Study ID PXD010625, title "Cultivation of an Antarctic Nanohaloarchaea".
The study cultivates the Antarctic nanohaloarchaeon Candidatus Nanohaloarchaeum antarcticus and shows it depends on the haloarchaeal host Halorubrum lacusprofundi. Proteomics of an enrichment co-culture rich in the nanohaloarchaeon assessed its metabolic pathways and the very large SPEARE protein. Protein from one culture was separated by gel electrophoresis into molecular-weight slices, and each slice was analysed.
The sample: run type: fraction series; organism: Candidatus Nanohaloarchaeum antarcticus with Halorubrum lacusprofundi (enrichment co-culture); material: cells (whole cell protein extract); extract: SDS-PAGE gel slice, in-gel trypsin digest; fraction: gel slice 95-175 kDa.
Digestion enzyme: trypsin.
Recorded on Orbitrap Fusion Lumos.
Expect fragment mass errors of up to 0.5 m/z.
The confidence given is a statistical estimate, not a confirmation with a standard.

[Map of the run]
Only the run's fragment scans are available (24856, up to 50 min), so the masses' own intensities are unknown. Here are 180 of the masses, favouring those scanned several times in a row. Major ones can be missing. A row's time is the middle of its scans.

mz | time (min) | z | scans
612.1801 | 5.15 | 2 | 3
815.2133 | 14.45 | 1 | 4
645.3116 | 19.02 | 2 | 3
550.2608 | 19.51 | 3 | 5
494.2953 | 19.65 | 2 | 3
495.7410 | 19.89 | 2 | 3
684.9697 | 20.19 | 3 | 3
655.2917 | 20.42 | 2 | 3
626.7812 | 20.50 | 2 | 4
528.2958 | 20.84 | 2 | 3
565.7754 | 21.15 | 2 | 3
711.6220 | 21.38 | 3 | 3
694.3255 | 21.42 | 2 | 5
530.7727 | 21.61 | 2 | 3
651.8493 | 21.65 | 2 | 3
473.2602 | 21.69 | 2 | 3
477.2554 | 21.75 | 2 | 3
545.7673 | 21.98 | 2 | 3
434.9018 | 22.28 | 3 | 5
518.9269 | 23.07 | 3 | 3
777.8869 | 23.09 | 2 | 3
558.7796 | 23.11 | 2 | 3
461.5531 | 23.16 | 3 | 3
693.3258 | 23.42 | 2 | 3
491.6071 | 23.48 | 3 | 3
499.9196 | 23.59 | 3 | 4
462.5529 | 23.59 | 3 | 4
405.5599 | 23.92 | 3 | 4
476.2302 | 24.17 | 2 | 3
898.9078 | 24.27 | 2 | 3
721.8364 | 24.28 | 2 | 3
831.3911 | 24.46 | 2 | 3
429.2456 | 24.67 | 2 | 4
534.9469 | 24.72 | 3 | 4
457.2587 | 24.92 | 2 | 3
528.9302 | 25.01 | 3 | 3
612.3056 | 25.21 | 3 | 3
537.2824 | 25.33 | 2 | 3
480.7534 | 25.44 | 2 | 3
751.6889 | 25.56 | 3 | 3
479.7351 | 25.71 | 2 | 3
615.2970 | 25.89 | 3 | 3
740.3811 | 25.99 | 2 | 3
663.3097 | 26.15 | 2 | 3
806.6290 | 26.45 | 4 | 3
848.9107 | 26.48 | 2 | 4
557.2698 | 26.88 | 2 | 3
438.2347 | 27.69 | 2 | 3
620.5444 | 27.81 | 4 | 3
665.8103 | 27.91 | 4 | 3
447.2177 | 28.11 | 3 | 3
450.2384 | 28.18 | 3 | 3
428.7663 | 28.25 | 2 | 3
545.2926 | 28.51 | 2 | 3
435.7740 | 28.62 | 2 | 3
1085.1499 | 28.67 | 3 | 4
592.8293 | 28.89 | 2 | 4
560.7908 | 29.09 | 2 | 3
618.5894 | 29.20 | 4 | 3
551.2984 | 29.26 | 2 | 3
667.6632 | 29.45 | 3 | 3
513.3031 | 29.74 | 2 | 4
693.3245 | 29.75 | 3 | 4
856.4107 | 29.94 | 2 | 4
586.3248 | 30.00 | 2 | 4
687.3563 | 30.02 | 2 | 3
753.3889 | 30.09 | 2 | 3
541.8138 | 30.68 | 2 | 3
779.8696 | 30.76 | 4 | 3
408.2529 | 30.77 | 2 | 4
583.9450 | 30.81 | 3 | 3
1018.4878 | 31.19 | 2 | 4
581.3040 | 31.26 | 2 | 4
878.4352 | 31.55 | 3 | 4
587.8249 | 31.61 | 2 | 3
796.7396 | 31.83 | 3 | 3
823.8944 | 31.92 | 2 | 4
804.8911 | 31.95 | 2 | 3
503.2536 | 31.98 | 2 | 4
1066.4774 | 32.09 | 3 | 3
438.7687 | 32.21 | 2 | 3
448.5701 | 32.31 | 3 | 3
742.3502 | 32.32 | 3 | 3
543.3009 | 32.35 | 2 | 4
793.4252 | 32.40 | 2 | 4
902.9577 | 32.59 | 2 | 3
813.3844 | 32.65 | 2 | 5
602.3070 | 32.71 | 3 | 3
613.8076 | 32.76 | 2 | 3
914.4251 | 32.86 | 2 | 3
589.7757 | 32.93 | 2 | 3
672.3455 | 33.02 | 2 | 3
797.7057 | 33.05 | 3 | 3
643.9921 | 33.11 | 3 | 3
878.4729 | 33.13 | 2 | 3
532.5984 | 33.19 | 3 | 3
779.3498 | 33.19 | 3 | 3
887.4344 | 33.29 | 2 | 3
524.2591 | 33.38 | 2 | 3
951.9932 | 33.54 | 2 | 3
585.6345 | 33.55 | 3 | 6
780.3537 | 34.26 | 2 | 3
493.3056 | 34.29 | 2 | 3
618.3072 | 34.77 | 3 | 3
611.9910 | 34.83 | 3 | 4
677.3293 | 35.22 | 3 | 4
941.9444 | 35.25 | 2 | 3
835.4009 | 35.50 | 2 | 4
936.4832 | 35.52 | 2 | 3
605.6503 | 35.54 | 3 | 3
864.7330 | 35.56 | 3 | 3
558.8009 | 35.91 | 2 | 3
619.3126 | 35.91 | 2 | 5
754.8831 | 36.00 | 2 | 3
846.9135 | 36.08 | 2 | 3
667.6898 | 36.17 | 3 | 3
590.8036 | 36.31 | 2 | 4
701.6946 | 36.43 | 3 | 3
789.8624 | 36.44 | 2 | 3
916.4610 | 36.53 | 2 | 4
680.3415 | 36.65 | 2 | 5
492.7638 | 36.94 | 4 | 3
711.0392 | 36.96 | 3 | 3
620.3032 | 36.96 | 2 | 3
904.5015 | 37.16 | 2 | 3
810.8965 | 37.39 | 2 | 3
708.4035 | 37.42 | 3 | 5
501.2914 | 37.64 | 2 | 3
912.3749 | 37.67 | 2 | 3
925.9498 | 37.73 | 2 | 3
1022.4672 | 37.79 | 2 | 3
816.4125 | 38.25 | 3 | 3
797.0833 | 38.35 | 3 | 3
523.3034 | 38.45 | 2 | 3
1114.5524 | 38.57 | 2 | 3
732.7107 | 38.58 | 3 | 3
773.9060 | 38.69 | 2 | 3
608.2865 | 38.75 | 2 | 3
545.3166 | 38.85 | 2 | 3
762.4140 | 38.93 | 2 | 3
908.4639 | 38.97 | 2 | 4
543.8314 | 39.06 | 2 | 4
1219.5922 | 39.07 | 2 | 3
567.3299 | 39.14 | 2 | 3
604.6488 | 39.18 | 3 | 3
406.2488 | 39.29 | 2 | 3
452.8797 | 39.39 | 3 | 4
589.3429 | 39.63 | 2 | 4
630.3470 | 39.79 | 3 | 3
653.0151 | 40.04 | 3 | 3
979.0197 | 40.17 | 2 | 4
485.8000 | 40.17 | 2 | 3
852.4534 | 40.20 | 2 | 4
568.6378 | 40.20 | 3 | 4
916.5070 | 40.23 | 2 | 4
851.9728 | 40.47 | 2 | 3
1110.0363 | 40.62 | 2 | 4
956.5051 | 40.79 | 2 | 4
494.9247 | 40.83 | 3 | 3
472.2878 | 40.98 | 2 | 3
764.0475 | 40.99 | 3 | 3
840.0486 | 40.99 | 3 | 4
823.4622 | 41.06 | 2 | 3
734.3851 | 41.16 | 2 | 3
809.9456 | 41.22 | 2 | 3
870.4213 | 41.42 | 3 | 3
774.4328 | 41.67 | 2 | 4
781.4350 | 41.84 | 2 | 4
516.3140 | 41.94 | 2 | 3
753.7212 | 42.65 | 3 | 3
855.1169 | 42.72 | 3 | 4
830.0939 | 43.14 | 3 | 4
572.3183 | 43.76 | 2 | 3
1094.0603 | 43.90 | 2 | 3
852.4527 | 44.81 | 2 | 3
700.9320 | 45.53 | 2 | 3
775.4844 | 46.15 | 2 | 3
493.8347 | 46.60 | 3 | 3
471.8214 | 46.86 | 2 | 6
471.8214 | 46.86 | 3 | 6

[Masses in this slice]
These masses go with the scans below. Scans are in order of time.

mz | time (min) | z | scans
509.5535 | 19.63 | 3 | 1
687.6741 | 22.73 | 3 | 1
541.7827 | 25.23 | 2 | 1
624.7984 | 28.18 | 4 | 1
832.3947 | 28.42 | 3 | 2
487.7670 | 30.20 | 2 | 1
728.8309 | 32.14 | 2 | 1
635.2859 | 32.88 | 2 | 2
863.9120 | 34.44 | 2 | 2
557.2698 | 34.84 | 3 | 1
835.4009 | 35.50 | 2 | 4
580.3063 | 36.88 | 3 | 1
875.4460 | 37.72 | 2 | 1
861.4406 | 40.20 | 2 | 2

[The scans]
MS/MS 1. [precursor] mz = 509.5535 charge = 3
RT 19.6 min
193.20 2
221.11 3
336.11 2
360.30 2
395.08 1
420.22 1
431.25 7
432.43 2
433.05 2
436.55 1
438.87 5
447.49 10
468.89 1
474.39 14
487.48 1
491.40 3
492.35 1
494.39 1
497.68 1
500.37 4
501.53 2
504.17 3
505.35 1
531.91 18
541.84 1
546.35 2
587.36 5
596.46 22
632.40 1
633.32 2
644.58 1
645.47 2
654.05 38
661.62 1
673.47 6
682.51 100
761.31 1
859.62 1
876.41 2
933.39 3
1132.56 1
Peptide matches:
#1 YGDEDASRSDAGAGR (high, 99%)
Peaks accounted for: y(5) = 431.25; y(7) +SD = 633.32; y(10)^2 +ASR = 474.39; y(11)^2 +D = 531.91; y(12)^2 +E = 596.46; y(13)^2 +D = 654.05; y(14)^2 +G = 682.51; b(2) +YG = 221.11; b(3) +D = 336.11; b(8)^2 = 447.49; b(9)^2 +S = 491.40; y(12)-18^2 = 587.36; y(14)-18^2 = 673.47; y(5) iso1 = 432.43

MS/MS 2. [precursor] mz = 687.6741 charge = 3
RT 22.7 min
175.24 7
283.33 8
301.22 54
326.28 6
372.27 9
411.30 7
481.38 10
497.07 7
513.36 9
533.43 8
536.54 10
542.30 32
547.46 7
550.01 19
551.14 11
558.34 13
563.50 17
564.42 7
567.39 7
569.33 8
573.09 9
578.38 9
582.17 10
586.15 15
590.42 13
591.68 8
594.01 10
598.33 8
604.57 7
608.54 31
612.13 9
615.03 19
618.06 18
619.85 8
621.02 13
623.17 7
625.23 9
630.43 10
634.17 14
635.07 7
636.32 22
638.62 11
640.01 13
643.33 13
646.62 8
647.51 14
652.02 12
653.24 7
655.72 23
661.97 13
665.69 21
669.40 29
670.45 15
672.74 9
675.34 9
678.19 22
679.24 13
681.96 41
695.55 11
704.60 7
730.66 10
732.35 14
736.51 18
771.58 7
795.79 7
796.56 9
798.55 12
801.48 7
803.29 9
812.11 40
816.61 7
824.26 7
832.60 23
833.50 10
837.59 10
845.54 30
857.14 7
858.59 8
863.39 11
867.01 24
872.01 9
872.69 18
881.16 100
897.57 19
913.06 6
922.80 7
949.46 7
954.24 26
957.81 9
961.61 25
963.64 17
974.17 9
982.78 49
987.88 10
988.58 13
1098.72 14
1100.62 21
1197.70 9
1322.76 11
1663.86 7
Peptide matches:
#1 PGNGIC(cam)HQVHKENFAAPGK (high, 99%)
Peaks accounted for: y(3) +PGK = 301.22; y(4) +A = 372.27; y(6) +FA = 590.42; y(7) +N = 704.60; y(9) +KE = 961.61; y(9)^2 = 481.38; y(10) +H = 1098.72; y(10)^2 = 550.01; y(11) +V = 1197.70; y(13)^2 +HQ = 732.35; y(14)^2 +C(cam) = 812.11; y(17)^2 +NGI = 954.24; y(18)^2 +G = 982.78; y(18)^3 = 655.72; b(4) = 326.28; b(9) = 963.64; b(10) +H = 1100.62; b(11)^2 +K = 615.03; b(15)^2 = 845.54; b(16)^2 +A = 881.16; y(3)-18 = 283.33; y(8)-17 = 816.61; b(16)-18^2 = 872.01; a(5) = 411.30; b(7) or b(13)^2 = 736.51; parent-18^3 = 681.96

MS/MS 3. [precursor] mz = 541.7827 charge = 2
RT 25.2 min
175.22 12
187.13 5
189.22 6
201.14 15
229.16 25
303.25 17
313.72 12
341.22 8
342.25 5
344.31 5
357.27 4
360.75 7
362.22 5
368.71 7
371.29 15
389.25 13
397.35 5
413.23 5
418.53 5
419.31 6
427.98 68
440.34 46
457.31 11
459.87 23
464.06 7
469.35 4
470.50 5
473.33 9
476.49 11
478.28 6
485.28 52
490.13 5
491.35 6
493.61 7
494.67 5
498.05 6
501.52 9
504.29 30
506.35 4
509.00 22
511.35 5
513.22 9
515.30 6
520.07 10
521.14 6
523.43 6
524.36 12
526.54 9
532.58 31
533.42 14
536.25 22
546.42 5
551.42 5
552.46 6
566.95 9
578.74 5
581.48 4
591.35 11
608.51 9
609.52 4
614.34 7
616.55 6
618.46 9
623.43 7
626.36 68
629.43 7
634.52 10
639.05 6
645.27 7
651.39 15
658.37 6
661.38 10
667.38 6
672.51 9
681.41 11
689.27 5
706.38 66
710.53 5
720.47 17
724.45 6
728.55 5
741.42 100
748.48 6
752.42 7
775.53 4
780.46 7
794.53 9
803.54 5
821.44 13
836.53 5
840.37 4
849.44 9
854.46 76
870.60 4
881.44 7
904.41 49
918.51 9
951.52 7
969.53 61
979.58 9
Peptide matches:
#1 LDLDSVHQR (high, 99%)
Peaks accounted for: y(1) +R = 175.22; y(2) +Q = 303.25; y(3) +H = 440.34; y(5) +SV = 626.36; y(5)^2 = 313.72; y(6) +D = 741.42; y(6)^2 = 371.29; y(7) +L = 854.46; y(7)^2 = 427.98; y(8) +D = 969.53; y(8)^2 = 485.28; b(2) +LD = 229.16; b(4) +LD = 457.31; b(7) +SVH = 780.46; y(6)-17 = 724.45; y(7)-18 = 836.53; y(8)-18 = 951.52; a(2) = 201.14; a(7) = 752.42; parent-18^2 = 532.58

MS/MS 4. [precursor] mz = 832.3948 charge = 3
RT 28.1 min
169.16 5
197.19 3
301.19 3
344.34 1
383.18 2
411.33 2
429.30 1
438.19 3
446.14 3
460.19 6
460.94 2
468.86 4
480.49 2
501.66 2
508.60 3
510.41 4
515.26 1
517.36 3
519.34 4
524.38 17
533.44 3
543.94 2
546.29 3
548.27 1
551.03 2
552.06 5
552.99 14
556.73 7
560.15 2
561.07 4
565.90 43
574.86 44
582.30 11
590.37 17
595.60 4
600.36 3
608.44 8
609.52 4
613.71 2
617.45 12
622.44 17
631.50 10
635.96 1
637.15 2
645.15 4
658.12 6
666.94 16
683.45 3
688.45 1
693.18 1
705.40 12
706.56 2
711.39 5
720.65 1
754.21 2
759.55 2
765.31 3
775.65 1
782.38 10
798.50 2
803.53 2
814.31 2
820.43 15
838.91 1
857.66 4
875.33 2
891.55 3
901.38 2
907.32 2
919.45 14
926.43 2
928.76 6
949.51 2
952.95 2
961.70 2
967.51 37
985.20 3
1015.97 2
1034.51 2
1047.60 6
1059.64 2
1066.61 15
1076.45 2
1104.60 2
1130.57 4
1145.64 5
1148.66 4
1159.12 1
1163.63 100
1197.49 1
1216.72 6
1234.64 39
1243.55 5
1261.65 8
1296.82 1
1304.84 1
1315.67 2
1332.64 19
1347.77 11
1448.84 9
Peptide matches:
#1 DGTHYHAHQTIAPVFDDAGTVSR (high, 99%)
Peaks accounted for: y(5) = 519.34; y(6) +A = 590.37; y(7) +D = 705.40; y(8) +D = 820.43; y(9) +F = 967.51; y(10) +V = 1066.61; y(11) +P = 1163.63; y(11)^2 = 582.30; y(12) +A = 1234.64; y(13) +I = 1347.77; y(14) +T = 1448.84; y(16)^2 +HQ = 857.66; y(18)^2 +HA = 961.70; b(6) = 711.39; b(7) +A = 782.38; b(8) +H = 919.45; b(9) +Q = 1047.60; b(9)^2 = 524.38; b(10) +T = 1148.66; b(10)^2 = 574.86; b(11) +I = 1261.65; b(11)^2 = 631.50; b(12) +A = 1332.64; b(12)^2 = 666.94; y(11)-18 = 1145.64; b(10)-18 = 1130.57; b(11)-18^2 = 622.44; b(12)-17 = 1315.67; a(5) = 546.29; y(7) iso1 = 706.56

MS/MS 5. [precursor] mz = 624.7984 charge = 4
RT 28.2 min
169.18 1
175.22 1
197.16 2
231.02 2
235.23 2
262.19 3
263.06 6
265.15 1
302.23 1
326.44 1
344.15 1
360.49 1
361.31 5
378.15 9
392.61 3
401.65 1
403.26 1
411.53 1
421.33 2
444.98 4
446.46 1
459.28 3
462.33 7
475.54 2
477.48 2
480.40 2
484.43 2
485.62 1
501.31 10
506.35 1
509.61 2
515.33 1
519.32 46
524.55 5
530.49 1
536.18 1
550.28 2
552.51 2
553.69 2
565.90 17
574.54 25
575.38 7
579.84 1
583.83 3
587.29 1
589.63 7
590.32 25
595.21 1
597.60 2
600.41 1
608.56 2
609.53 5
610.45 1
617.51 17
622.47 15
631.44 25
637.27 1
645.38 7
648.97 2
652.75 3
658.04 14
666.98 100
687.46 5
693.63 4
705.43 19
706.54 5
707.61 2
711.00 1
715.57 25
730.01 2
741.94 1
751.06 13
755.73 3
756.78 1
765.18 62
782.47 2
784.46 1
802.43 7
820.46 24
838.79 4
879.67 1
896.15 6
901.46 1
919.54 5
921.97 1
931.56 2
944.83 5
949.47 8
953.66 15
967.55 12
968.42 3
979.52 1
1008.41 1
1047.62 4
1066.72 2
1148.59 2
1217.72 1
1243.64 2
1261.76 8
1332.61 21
Peptide matches:
#1 DGTHYHAHQTIAPVFDDAGTVSR with an M+1 precursor (high, 99%)
Peaks accounted for: y(2) +SR = 262.19; y(3) +V = 361.31; y(4) +T = 462.33; y(5) +G = 519.32; y(6) +A = 590.32; y(7) +D = 705.43; y(8) +D = 820.46; y(9) +F = 967.55; y(9)^2 = 484.43; y(10) +V = 1066.72; b(7) = 782.47; b(8) +H = 919.54; b(9) +Q = 1047.62; b(11) +TI = 1261.76; b(11)^2 = 631.44; b(12) +A = 1332.61; b(12)^2 = 666.98; b(13)^2 +P = 715.57; b(14)^2 +V = 765.18; b(16)^2 +FD = 896.15; b(17)^2 +D = 953.66; y(5)-18 = 501.31; y(7)-18 = 687.46; y(8)-18 = 802.43; y(9)-18 = 949.47; b(11)-18^2 = 622.47; b(12)-18^2 = 658.04; y(7) iso1 = 706.54; y(9) iso1 = 968.42

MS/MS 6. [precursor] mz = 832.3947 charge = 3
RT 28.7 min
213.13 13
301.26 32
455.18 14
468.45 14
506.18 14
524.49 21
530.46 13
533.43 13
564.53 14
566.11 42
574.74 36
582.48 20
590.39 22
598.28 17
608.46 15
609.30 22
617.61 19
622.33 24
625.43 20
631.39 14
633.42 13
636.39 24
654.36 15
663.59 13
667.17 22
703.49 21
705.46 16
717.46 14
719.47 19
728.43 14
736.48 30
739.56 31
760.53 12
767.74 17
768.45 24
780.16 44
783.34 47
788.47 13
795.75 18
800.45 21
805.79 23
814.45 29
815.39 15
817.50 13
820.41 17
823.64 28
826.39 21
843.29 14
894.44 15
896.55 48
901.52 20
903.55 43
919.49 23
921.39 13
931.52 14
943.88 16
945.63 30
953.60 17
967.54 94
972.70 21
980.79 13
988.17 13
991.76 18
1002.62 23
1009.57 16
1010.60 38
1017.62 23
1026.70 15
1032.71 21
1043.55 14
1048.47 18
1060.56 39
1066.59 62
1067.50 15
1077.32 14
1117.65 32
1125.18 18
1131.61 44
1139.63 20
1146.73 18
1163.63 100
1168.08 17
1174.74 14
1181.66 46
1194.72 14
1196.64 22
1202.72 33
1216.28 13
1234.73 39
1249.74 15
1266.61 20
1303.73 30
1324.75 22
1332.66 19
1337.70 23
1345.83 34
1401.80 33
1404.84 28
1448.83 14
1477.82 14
Same precursor as scan 4. Recurring here: that scan's y(7), y(8), y(9), y(10), y(11), y(11)^2, y(12) and y(14).
Peptide matches:
#1 DGTHYHAHQTIAPVFDDAGTVSR (high, 99%)
Peaks accounted for: y(6) = 590.39; y(7) +D = 705.46; y(8) +D = 820.41; y(9) +F = 967.54; y(10) +V = 1066.59; y(11) +P = 1163.63; y(11)^2 = 582.48; y(12) +A = 1234.73; y(14) +TI = 1448.83; b(8) = 919.49; b(9)^2 +Q = 524.49; b(10)^2 +T = 574.74; b(11)^2 +I = 631.39; b(12) +A = 1332.66; b(12)^2 = 667.17; b(17)^2 = 953.60; b(19)^2 +AG = 1017.62; b(21)^2 +TV = 1117.65; b(8)-18 = 901.52; b(10)-17 = 1131.61; y(10) iso1 = 1067.50

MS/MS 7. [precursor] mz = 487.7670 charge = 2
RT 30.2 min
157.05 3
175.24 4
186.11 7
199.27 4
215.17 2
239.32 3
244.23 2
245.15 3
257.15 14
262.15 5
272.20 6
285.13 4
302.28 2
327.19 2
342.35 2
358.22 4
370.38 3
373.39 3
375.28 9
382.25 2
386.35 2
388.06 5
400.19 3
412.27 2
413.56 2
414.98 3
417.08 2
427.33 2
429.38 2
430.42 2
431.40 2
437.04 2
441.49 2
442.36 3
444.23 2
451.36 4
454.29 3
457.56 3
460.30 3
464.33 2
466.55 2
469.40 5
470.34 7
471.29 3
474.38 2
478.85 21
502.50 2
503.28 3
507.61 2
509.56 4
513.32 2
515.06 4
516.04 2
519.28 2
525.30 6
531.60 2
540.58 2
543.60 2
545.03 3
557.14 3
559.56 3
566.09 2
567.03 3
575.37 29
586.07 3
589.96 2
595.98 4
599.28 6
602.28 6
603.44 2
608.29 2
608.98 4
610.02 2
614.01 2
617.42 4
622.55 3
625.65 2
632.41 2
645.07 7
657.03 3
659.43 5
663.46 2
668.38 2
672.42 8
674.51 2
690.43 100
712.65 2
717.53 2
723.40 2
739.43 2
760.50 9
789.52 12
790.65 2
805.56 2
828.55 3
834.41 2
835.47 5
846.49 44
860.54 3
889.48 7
Peptide matches:
#1 GAGVDSLLSR (high, 99%)
Peaks accounted for: y(1) +R = 175.24; y(2) +S = 262.15; y(3) +L = 375.28; y(5) +SL = 575.37; y(6) +D = 690.43; y(7) +V = 789.52; y(8) +G = 846.49; b(3) +GAG = 186.11; b(4) +V = 285.13; b(5) +D = 400.19; y(2)-17 = 245.15; y(3)-17 = 358.22; y(4)-18 = 470.34; y(6)-18 = 672.42; a(4) = 257.15; parent-18^2 = 478.85; y(7) iso1 = 790.65

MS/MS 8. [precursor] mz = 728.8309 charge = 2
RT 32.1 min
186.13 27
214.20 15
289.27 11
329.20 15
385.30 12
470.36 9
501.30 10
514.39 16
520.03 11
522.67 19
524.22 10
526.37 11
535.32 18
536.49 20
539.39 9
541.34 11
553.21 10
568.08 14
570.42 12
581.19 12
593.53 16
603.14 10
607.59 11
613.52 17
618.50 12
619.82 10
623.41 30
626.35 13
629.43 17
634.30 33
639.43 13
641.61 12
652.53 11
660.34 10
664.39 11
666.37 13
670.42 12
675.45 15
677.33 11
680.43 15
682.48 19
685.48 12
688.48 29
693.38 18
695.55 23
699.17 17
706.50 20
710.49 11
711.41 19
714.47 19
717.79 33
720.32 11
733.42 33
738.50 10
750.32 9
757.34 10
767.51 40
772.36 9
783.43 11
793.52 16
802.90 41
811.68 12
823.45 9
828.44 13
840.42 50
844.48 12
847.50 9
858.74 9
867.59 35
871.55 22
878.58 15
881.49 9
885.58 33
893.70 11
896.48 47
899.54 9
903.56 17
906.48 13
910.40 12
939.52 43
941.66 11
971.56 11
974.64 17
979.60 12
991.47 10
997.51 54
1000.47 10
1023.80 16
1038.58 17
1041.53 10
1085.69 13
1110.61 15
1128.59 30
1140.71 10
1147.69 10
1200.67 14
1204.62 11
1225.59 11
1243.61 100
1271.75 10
Peptide matches:
#1 NVDMTYVVMDNR (high, 99%)
Peaks accounted for: y(2) +NR = 289.27; y(4) +MD = 535.32; y(5) +V = 634.30; y(6) +V = 733.42; y(7) +Y = 896.48; y(8) +T = 997.51; y(9) +M = 1128.59; y(10) +D = 1243.61; b(2) +NV = 214.20; b(3) +D = 329.20; b(7) = 823.45; y(10)-18 = 1225.59; a(2) = 186.13

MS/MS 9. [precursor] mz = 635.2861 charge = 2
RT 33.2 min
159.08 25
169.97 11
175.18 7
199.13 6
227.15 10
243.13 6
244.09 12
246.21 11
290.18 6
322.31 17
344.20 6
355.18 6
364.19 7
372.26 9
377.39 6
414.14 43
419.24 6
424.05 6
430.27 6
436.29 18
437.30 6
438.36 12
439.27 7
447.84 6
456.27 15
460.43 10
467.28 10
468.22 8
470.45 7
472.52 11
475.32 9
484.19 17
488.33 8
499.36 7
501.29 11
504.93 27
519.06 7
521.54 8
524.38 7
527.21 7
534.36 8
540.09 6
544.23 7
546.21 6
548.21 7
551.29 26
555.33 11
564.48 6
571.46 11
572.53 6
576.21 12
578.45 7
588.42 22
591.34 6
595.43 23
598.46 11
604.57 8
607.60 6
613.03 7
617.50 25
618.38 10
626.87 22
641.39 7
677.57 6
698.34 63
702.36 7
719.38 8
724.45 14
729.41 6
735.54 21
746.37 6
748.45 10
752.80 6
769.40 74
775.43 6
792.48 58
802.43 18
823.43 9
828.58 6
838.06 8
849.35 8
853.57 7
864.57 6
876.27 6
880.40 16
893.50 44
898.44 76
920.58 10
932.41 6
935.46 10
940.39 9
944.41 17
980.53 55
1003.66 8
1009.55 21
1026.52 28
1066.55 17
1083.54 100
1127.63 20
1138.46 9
Peptide matches:
#1 WGQEAFDNFR (high, 99%)
Peaks accounted for: y(1) +R = 175.18; y(2) +F = 322.31; y(3) +N = 436.29; y(4) +D = 551.29; y(5) +F = 698.34; y(6) +A = 769.40; y(7) +E = 898.44; y(8) +Q = 1026.52; y(9) +G = 1083.54; b(2) +WG = 244.09; b(3) +Q = 372.26; b(4) +E = 501.29; b(6) +AF = 719.38; y(3)-17 = 419.24; y(4)-17 = 534.36; y(7)-18 = 880.40; y(9)-17 = 1066.55; b(3)-17 = 355.18; b(4)-17 = 484.19; b(5)-17 = 555.33; b(6)-17 = 702.36; a(3) = 344.20; y(3) iso1 = 437.30

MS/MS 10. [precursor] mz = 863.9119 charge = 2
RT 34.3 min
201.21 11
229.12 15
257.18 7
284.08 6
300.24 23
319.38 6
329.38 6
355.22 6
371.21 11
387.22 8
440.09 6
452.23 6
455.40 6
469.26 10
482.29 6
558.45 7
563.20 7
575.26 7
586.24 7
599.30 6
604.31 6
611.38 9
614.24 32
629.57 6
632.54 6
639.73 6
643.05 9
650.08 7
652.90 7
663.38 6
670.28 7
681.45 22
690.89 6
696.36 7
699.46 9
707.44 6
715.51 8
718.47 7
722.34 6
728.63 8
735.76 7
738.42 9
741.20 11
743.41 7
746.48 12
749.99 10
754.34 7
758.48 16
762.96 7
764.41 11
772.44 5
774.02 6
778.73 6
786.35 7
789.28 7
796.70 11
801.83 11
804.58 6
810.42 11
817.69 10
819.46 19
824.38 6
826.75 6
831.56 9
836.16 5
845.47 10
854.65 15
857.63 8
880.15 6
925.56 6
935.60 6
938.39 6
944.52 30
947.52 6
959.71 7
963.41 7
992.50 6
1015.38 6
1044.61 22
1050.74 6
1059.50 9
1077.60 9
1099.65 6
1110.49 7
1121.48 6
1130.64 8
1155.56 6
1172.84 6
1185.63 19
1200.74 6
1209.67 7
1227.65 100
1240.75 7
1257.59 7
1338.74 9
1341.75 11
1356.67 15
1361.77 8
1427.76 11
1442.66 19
Peptide matches:
#1 DIAAEPE(cam)SVFEYTAK (fairly high, 90%)
Peaks accounted for: y(3) +TAK = 319.38; y(5) +EY = 611.38; y(6) +F = 758.48; y(7) +V = 857.63; y(8) +S = 944.52; y(9) +E(cam) = 1130.64; y(10) +P = 1227.65; y(10)^2 = 614.24; y(11) +E = 1356.67; y(12) +A = 1427.76; y(13)^2 +A = 749.99; b(2) +DI = 229.12; b(3) +A = 300.24; b(4) +A = 371.21; y(10)-18 = 1209.67; y(11)-18 = 1338.74; a(2) or y(2)-17 = 201.21

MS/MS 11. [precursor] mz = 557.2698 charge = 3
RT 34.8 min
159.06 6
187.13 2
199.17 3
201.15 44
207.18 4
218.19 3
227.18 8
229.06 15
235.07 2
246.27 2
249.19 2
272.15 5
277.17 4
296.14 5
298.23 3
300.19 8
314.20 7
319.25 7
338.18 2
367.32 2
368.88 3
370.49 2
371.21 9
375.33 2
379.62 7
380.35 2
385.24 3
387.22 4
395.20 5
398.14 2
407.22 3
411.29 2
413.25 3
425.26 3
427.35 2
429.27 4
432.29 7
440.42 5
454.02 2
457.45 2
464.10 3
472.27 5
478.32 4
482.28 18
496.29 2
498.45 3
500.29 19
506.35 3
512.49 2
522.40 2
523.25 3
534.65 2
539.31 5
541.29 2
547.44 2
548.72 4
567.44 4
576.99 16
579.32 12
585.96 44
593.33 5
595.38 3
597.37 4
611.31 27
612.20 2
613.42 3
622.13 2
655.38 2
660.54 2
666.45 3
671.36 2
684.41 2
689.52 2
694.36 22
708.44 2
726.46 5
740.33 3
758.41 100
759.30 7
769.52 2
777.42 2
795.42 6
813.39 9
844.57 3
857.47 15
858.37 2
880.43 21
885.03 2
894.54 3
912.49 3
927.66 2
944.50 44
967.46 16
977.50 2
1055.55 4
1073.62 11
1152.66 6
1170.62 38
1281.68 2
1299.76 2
Compared with scan 10, this peptide measures about 57.02 Da lighter. Recurring here: scan 10's b(2), b(3), b(4), y(3), y(5), y(6), y(7) and y(8). Moved by the same mass, divided by the ion's charge: that scan's y(9) to 1073.62, y(10) to 1170.62, y(10)^2 to 585.96.
Peptide matches:
#1 DIAAEPESVFEYTAK (high, 99%)
Peaks accounted for: y(2) +AK = 218.19; y(3) +T = 319.25; y(4) +Y = 482.28; y(5) +E = 611.31; y(6) +F = 758.41; y(7) +V = 857.47; y(7)^2 = 429.27; y(8) +S = 944.50; y(9) +E = 1073.62; y(10) +P = 1170.62; y(10)^2 = 585.96; b(2) +DI = 229.06; b(3) +A = 300.19; b(4) +A = 371.21; b(5) +E = 500.29; b(6) +P = 597.37; b(7) +E = 726.46; b(8) +S = 813.39; b(8)^2 = 407.22; b(9) +V = 912.49; y(5)-18 = 593.33; y(9)-18 = 1055.55; y(10)-18^2 = 576.99; b(6)-18 = 579.32; b(8)-18 = 795.42; a(2) = 201.15; a(3) = 272.15; y(5) iso1 = 612.20; y(6) iso1 = 759.30; y(7) iso1 = 858.37

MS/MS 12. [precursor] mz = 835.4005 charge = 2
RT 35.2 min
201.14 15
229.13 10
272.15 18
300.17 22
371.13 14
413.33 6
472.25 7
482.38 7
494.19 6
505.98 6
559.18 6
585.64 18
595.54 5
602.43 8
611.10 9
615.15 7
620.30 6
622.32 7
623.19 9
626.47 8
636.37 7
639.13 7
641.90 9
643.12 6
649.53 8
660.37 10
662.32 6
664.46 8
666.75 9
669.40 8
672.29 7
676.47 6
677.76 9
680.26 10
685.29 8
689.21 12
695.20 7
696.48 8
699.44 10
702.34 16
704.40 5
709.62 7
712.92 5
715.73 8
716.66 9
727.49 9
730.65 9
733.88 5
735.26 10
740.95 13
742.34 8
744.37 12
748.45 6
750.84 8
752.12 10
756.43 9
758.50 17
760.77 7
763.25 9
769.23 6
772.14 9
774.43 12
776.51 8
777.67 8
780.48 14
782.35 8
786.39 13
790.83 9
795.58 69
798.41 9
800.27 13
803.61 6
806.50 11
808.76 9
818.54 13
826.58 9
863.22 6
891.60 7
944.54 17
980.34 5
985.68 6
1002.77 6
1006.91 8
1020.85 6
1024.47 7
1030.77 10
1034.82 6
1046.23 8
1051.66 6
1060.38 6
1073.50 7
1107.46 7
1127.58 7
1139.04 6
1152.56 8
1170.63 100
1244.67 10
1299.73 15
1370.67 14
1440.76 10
The same neutral mass as scan 11, in a different charge state and at about the same time. Shared peaks include scan 11's b(2), b(3), b(4), y(6), y(8), y(9) and y(10).
Peptide matches:
#1 DIAAEPESVFEYTAK (high, 99%)
Peaks accounted for: y(6) = 758.50; y(8) +SV = 944.54; y(9) +E = 1073.50; y(10) +P = 1170.63; y(11) +E = 1299.73; y(12) +A = 1370.67; b(2) +DI = 229.13; b(3) +A = 300.17; b(4) +A = 371.13; y(10)-18 = 1152.56; a(3) = 272.15; a(5) = 472.25; a(2) or y(2)-17 = 201.14; parent-18^2 = 826.58

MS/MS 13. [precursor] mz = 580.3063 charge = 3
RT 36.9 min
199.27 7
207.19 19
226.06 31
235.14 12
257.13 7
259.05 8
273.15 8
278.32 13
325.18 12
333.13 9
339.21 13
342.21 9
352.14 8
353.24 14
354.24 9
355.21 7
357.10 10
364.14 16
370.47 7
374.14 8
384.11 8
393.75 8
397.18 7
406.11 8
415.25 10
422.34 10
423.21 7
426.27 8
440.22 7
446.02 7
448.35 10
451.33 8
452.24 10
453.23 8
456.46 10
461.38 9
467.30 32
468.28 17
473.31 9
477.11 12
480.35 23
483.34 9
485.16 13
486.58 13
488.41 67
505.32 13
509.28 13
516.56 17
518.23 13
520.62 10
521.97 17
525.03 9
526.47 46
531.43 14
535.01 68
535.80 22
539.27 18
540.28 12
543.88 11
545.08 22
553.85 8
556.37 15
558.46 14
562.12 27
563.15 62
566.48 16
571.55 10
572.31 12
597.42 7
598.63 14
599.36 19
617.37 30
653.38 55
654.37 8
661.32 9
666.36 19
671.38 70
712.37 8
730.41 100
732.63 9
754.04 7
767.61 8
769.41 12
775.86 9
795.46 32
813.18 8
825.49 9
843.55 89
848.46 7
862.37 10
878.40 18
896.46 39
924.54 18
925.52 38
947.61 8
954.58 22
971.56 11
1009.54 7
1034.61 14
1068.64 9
Peptide matches:
#1 QGALDADPQLLEPIMK (high, 99%)
Peaks accounted for: y(2) +MK = 278.32; y(4) +PI = 488.41; y(5) +E = 617.37; y(6) +L = 730.41; y(7) +L = 843.55; y(7)^2 = 422.34; y(8) +Q = 971.56; y(8)^2 = 486.58; y(9) +P = 1068.64; y(9)^2 = 535.01; b(3) +QGA = 257.13; b(6) +LDA = 556.37; b(7) +D = 671.38; b(9) +PQ = 896.46; b(10) +L = 1009.54; b(10)^2 = 505.32; b(11)^2 +L = 562.12; y(5)-18 = 599.36; y(7)-18 = 825.49; b(4)-17 = 353.24; b(5)-18 = 467.30; b(6)-17 = 539.27; b(7)-18 = 653.38; b(9)-18 = 878.40; a(4) = 342.21; b(7)-18 iso1 = 654.37

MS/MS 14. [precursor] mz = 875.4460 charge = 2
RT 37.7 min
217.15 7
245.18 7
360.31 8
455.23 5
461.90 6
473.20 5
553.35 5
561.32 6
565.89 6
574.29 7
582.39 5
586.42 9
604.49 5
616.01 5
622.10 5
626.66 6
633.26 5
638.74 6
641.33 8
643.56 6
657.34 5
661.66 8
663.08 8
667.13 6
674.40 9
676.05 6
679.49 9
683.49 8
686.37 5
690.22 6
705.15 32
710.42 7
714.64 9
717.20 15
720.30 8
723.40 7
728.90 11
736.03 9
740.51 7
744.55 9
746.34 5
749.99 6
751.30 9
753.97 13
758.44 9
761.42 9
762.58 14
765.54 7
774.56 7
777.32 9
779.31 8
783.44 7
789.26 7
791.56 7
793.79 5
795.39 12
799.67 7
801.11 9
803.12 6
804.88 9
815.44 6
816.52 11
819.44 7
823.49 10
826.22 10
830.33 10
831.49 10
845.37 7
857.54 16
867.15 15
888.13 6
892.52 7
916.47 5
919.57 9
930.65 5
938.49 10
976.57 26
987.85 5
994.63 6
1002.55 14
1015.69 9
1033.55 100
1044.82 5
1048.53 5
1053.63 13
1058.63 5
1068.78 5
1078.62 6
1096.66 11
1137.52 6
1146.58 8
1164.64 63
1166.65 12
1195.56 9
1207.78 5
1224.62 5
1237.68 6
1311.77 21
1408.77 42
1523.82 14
Peptide matches:
#1 ILDPFMGGGTSLVEASR (high, 99%)
Peaks accounted for: y(5) = 561.32; y(6) +L = 674.40; y(7) +S = 761.42; y(9) +GT = 919.57; y(10) +G = 976.57; y(11) +G = 1033.55; y(12) +M = 1164.64; y(13) +F = 1311.77; y(14) +P = 1408.77; y(14)^2 = 705.15; y(15) +D = 1523.82; y(15)^2 = 762.58; b(5) = 586.42; b(7) +MG = 774.56; b(8) +G = 831.49; y(2)-17 = 245.18; y(6)-17 = 657.34; y(7)-17 = 744.55; y(12)-18 = 1146.58; b(11)-18 = 1058.63; a(11) = 1048.53

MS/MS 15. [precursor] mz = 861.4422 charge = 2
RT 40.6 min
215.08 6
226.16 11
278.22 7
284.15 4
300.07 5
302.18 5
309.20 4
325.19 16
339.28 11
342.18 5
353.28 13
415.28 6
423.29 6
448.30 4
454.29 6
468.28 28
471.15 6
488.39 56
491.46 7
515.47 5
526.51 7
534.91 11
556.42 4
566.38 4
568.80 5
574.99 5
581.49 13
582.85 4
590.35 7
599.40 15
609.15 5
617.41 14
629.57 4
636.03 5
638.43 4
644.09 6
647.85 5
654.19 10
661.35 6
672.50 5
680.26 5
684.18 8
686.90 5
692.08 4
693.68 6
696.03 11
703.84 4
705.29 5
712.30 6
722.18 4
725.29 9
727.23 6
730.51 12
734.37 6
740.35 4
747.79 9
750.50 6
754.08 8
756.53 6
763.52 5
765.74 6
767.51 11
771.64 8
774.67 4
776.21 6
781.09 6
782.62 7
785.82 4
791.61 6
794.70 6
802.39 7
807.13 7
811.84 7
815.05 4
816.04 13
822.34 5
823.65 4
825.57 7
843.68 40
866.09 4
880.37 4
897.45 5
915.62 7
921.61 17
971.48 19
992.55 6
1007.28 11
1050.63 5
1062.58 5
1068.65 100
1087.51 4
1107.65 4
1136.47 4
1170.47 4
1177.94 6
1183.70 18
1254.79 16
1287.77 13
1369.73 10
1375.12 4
Relative to scan 13, the neutral mass is about 17.03 Da lighter. The peaks in common include scan 13's y(2), y(4), y(5), y(6), y(7), y(9) and y(9)^2. Moved by the same mass: that scan's b(10) to 992.55.
Peptide matches:
#1 (pyro)-QGALDADPQLLEPIMK (high, 99%)
Peaks accounted for: y(2) +MK = 278.22; y(4) +PI = 488.39; y(5) +E = 617.41; y(6) +L = 730.51; y(7) +L = 843.68; y(9) +PQ = 1068.65; y(9)^2 = 534.91; y(10) +D = 1183.70; y(11) +A = 1254.79; y(12) +D = 1369.73; b(4) = 353.28; b(5) +D = 468.28; b(10) = 992.55; y(5)-18 = 599.40; y(7)-18 = 825.57; y(9)-18 = 1050.63; b(8)-17 = 734.37; a(4) = 325.19

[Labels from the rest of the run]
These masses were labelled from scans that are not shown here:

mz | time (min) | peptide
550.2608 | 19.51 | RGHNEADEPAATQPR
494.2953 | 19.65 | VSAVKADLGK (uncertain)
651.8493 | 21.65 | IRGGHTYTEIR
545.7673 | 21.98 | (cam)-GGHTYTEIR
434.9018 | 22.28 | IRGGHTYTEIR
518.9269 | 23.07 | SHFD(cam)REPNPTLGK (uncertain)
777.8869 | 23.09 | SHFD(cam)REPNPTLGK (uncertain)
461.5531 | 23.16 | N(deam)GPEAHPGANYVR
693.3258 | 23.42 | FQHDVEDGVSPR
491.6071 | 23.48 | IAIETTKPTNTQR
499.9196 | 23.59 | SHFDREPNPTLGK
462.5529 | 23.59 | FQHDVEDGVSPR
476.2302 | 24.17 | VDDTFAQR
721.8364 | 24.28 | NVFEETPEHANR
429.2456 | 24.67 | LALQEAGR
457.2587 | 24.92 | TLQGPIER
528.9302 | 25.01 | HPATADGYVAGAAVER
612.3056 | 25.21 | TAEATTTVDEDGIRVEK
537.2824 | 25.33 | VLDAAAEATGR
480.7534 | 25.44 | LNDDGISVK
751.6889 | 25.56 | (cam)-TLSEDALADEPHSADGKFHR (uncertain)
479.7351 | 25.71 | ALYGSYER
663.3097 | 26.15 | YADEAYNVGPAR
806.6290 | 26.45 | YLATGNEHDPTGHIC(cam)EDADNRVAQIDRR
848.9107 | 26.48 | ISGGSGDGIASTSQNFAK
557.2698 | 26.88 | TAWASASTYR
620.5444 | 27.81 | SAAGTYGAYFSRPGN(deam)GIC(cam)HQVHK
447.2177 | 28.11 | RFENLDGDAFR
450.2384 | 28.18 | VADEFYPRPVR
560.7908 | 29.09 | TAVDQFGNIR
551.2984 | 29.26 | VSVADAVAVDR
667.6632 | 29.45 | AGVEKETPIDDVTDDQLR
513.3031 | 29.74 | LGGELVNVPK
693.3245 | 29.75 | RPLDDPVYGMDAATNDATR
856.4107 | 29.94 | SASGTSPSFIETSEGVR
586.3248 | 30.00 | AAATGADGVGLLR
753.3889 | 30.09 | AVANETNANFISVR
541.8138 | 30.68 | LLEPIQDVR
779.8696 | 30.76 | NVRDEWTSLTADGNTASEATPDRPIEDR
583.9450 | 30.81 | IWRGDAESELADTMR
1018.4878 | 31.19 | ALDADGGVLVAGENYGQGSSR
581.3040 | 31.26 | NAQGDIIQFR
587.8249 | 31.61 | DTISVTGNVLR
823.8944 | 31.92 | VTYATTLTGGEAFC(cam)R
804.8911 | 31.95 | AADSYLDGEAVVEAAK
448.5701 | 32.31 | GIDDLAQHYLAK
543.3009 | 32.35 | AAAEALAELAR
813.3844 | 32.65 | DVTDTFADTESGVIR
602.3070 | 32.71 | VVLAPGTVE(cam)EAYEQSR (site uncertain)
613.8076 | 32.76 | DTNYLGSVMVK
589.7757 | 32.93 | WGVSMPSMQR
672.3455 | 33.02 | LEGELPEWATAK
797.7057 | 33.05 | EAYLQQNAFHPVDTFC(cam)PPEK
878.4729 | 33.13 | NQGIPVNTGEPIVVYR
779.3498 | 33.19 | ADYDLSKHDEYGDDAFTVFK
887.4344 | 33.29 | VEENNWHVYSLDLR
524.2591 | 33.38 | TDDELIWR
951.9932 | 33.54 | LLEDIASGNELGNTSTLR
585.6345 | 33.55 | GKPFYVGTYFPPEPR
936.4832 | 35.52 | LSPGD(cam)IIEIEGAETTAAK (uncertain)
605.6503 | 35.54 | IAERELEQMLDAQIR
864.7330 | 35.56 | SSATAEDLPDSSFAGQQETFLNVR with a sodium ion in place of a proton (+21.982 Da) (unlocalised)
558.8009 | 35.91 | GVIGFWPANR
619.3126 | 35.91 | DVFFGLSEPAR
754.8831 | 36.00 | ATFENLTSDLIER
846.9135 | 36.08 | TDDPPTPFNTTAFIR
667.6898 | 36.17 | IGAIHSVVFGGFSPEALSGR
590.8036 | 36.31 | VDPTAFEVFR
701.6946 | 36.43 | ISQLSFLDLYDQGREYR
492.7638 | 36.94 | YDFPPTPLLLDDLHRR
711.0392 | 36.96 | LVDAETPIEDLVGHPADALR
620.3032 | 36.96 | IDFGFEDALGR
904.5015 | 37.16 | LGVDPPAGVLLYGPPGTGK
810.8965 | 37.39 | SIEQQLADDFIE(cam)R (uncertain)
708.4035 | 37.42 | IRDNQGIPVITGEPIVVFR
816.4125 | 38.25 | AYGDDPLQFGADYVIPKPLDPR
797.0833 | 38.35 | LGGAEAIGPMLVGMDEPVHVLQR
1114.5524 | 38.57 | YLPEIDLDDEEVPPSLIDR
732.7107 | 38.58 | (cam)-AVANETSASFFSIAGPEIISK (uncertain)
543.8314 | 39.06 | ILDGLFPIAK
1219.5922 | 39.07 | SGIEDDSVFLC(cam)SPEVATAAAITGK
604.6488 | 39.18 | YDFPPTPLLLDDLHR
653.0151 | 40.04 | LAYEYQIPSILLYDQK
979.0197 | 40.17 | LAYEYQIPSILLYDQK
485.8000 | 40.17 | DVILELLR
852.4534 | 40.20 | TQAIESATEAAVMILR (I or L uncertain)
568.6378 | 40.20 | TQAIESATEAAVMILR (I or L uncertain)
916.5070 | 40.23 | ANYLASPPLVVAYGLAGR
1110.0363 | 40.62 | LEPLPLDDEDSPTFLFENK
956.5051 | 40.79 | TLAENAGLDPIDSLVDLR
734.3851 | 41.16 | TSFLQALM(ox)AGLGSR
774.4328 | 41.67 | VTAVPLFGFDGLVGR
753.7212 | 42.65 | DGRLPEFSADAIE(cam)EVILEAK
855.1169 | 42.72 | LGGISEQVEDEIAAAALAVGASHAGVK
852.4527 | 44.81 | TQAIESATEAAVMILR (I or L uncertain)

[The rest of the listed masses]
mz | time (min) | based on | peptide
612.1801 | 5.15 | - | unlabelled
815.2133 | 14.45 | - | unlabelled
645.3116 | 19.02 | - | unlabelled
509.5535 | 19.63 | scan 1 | YGDEDASRSDAGAGR
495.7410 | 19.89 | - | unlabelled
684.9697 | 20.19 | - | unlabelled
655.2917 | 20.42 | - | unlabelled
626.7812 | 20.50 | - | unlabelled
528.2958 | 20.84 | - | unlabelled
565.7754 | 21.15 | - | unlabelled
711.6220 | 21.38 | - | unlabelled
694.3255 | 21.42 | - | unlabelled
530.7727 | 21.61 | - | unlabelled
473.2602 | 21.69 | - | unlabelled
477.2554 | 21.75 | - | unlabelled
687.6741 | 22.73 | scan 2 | PGNGIC(cam)HQVHKENFAAPGK
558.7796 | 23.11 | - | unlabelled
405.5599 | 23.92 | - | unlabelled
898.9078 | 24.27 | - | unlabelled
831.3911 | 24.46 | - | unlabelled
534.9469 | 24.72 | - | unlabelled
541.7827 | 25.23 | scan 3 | LDLDSVHQR
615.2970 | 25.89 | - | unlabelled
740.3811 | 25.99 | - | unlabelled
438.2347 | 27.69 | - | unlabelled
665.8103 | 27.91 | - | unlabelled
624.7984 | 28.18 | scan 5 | DGTHYHAHQTIAPVFDDAGTVSR with an M+1 precursor
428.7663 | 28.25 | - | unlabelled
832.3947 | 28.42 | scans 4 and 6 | DGTHYHAHQTIAPVFDDAGTVSR
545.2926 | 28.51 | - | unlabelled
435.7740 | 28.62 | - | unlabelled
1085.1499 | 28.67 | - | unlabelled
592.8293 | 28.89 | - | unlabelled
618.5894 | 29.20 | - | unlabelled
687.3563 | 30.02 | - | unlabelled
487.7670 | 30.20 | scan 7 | GAGVDSLLSR
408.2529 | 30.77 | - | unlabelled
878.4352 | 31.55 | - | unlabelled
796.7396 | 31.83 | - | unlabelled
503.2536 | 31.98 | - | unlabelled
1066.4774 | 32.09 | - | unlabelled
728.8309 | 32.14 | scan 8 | NVDMTYVVMDNR
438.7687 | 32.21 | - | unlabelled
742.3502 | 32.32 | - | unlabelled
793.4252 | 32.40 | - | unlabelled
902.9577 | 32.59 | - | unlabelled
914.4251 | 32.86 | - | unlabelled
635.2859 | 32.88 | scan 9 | WGQEAFDNFR
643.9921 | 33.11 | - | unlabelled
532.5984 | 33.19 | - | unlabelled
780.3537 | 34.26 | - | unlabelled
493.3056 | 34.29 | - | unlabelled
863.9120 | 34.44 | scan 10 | DIAAEPE(cam)SVFEYTAK
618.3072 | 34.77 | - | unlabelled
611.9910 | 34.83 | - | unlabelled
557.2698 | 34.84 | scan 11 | DIAAEPESVFEYTAK
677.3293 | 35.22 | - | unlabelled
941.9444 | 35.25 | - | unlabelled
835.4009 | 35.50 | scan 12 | DIAAEPESVFEYTAK
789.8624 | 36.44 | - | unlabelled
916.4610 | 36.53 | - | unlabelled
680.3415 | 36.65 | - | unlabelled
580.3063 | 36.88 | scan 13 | QGALDADPQLLEPIMK
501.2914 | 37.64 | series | likely an ethoxylated polymer, one of a series 44.026 Da apart in neutral mass
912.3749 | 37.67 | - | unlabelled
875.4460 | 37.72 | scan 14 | ILDPFMGGGTSLVEASR
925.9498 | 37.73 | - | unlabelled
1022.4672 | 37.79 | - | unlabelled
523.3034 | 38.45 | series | likely an ethoxylated polymer, one of a series 44.026 Da apart in neutral mass
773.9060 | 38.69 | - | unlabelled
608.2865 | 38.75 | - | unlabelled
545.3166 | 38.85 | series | likely an ethoxylated polymer, one of a series 44.026 Da apart in neutral mass
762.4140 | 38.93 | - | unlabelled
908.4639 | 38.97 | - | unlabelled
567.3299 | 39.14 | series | likely an ethoxylated polymer, one of a series 44.026 Da apart in neutral mass
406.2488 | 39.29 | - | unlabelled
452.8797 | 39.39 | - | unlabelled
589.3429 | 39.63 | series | likely an ethoxylated polymer, one of a series 44.026 Da apart in neutral mass
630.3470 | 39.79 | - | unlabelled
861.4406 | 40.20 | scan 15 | (pyro)-QGALDADPQLLEPIMK
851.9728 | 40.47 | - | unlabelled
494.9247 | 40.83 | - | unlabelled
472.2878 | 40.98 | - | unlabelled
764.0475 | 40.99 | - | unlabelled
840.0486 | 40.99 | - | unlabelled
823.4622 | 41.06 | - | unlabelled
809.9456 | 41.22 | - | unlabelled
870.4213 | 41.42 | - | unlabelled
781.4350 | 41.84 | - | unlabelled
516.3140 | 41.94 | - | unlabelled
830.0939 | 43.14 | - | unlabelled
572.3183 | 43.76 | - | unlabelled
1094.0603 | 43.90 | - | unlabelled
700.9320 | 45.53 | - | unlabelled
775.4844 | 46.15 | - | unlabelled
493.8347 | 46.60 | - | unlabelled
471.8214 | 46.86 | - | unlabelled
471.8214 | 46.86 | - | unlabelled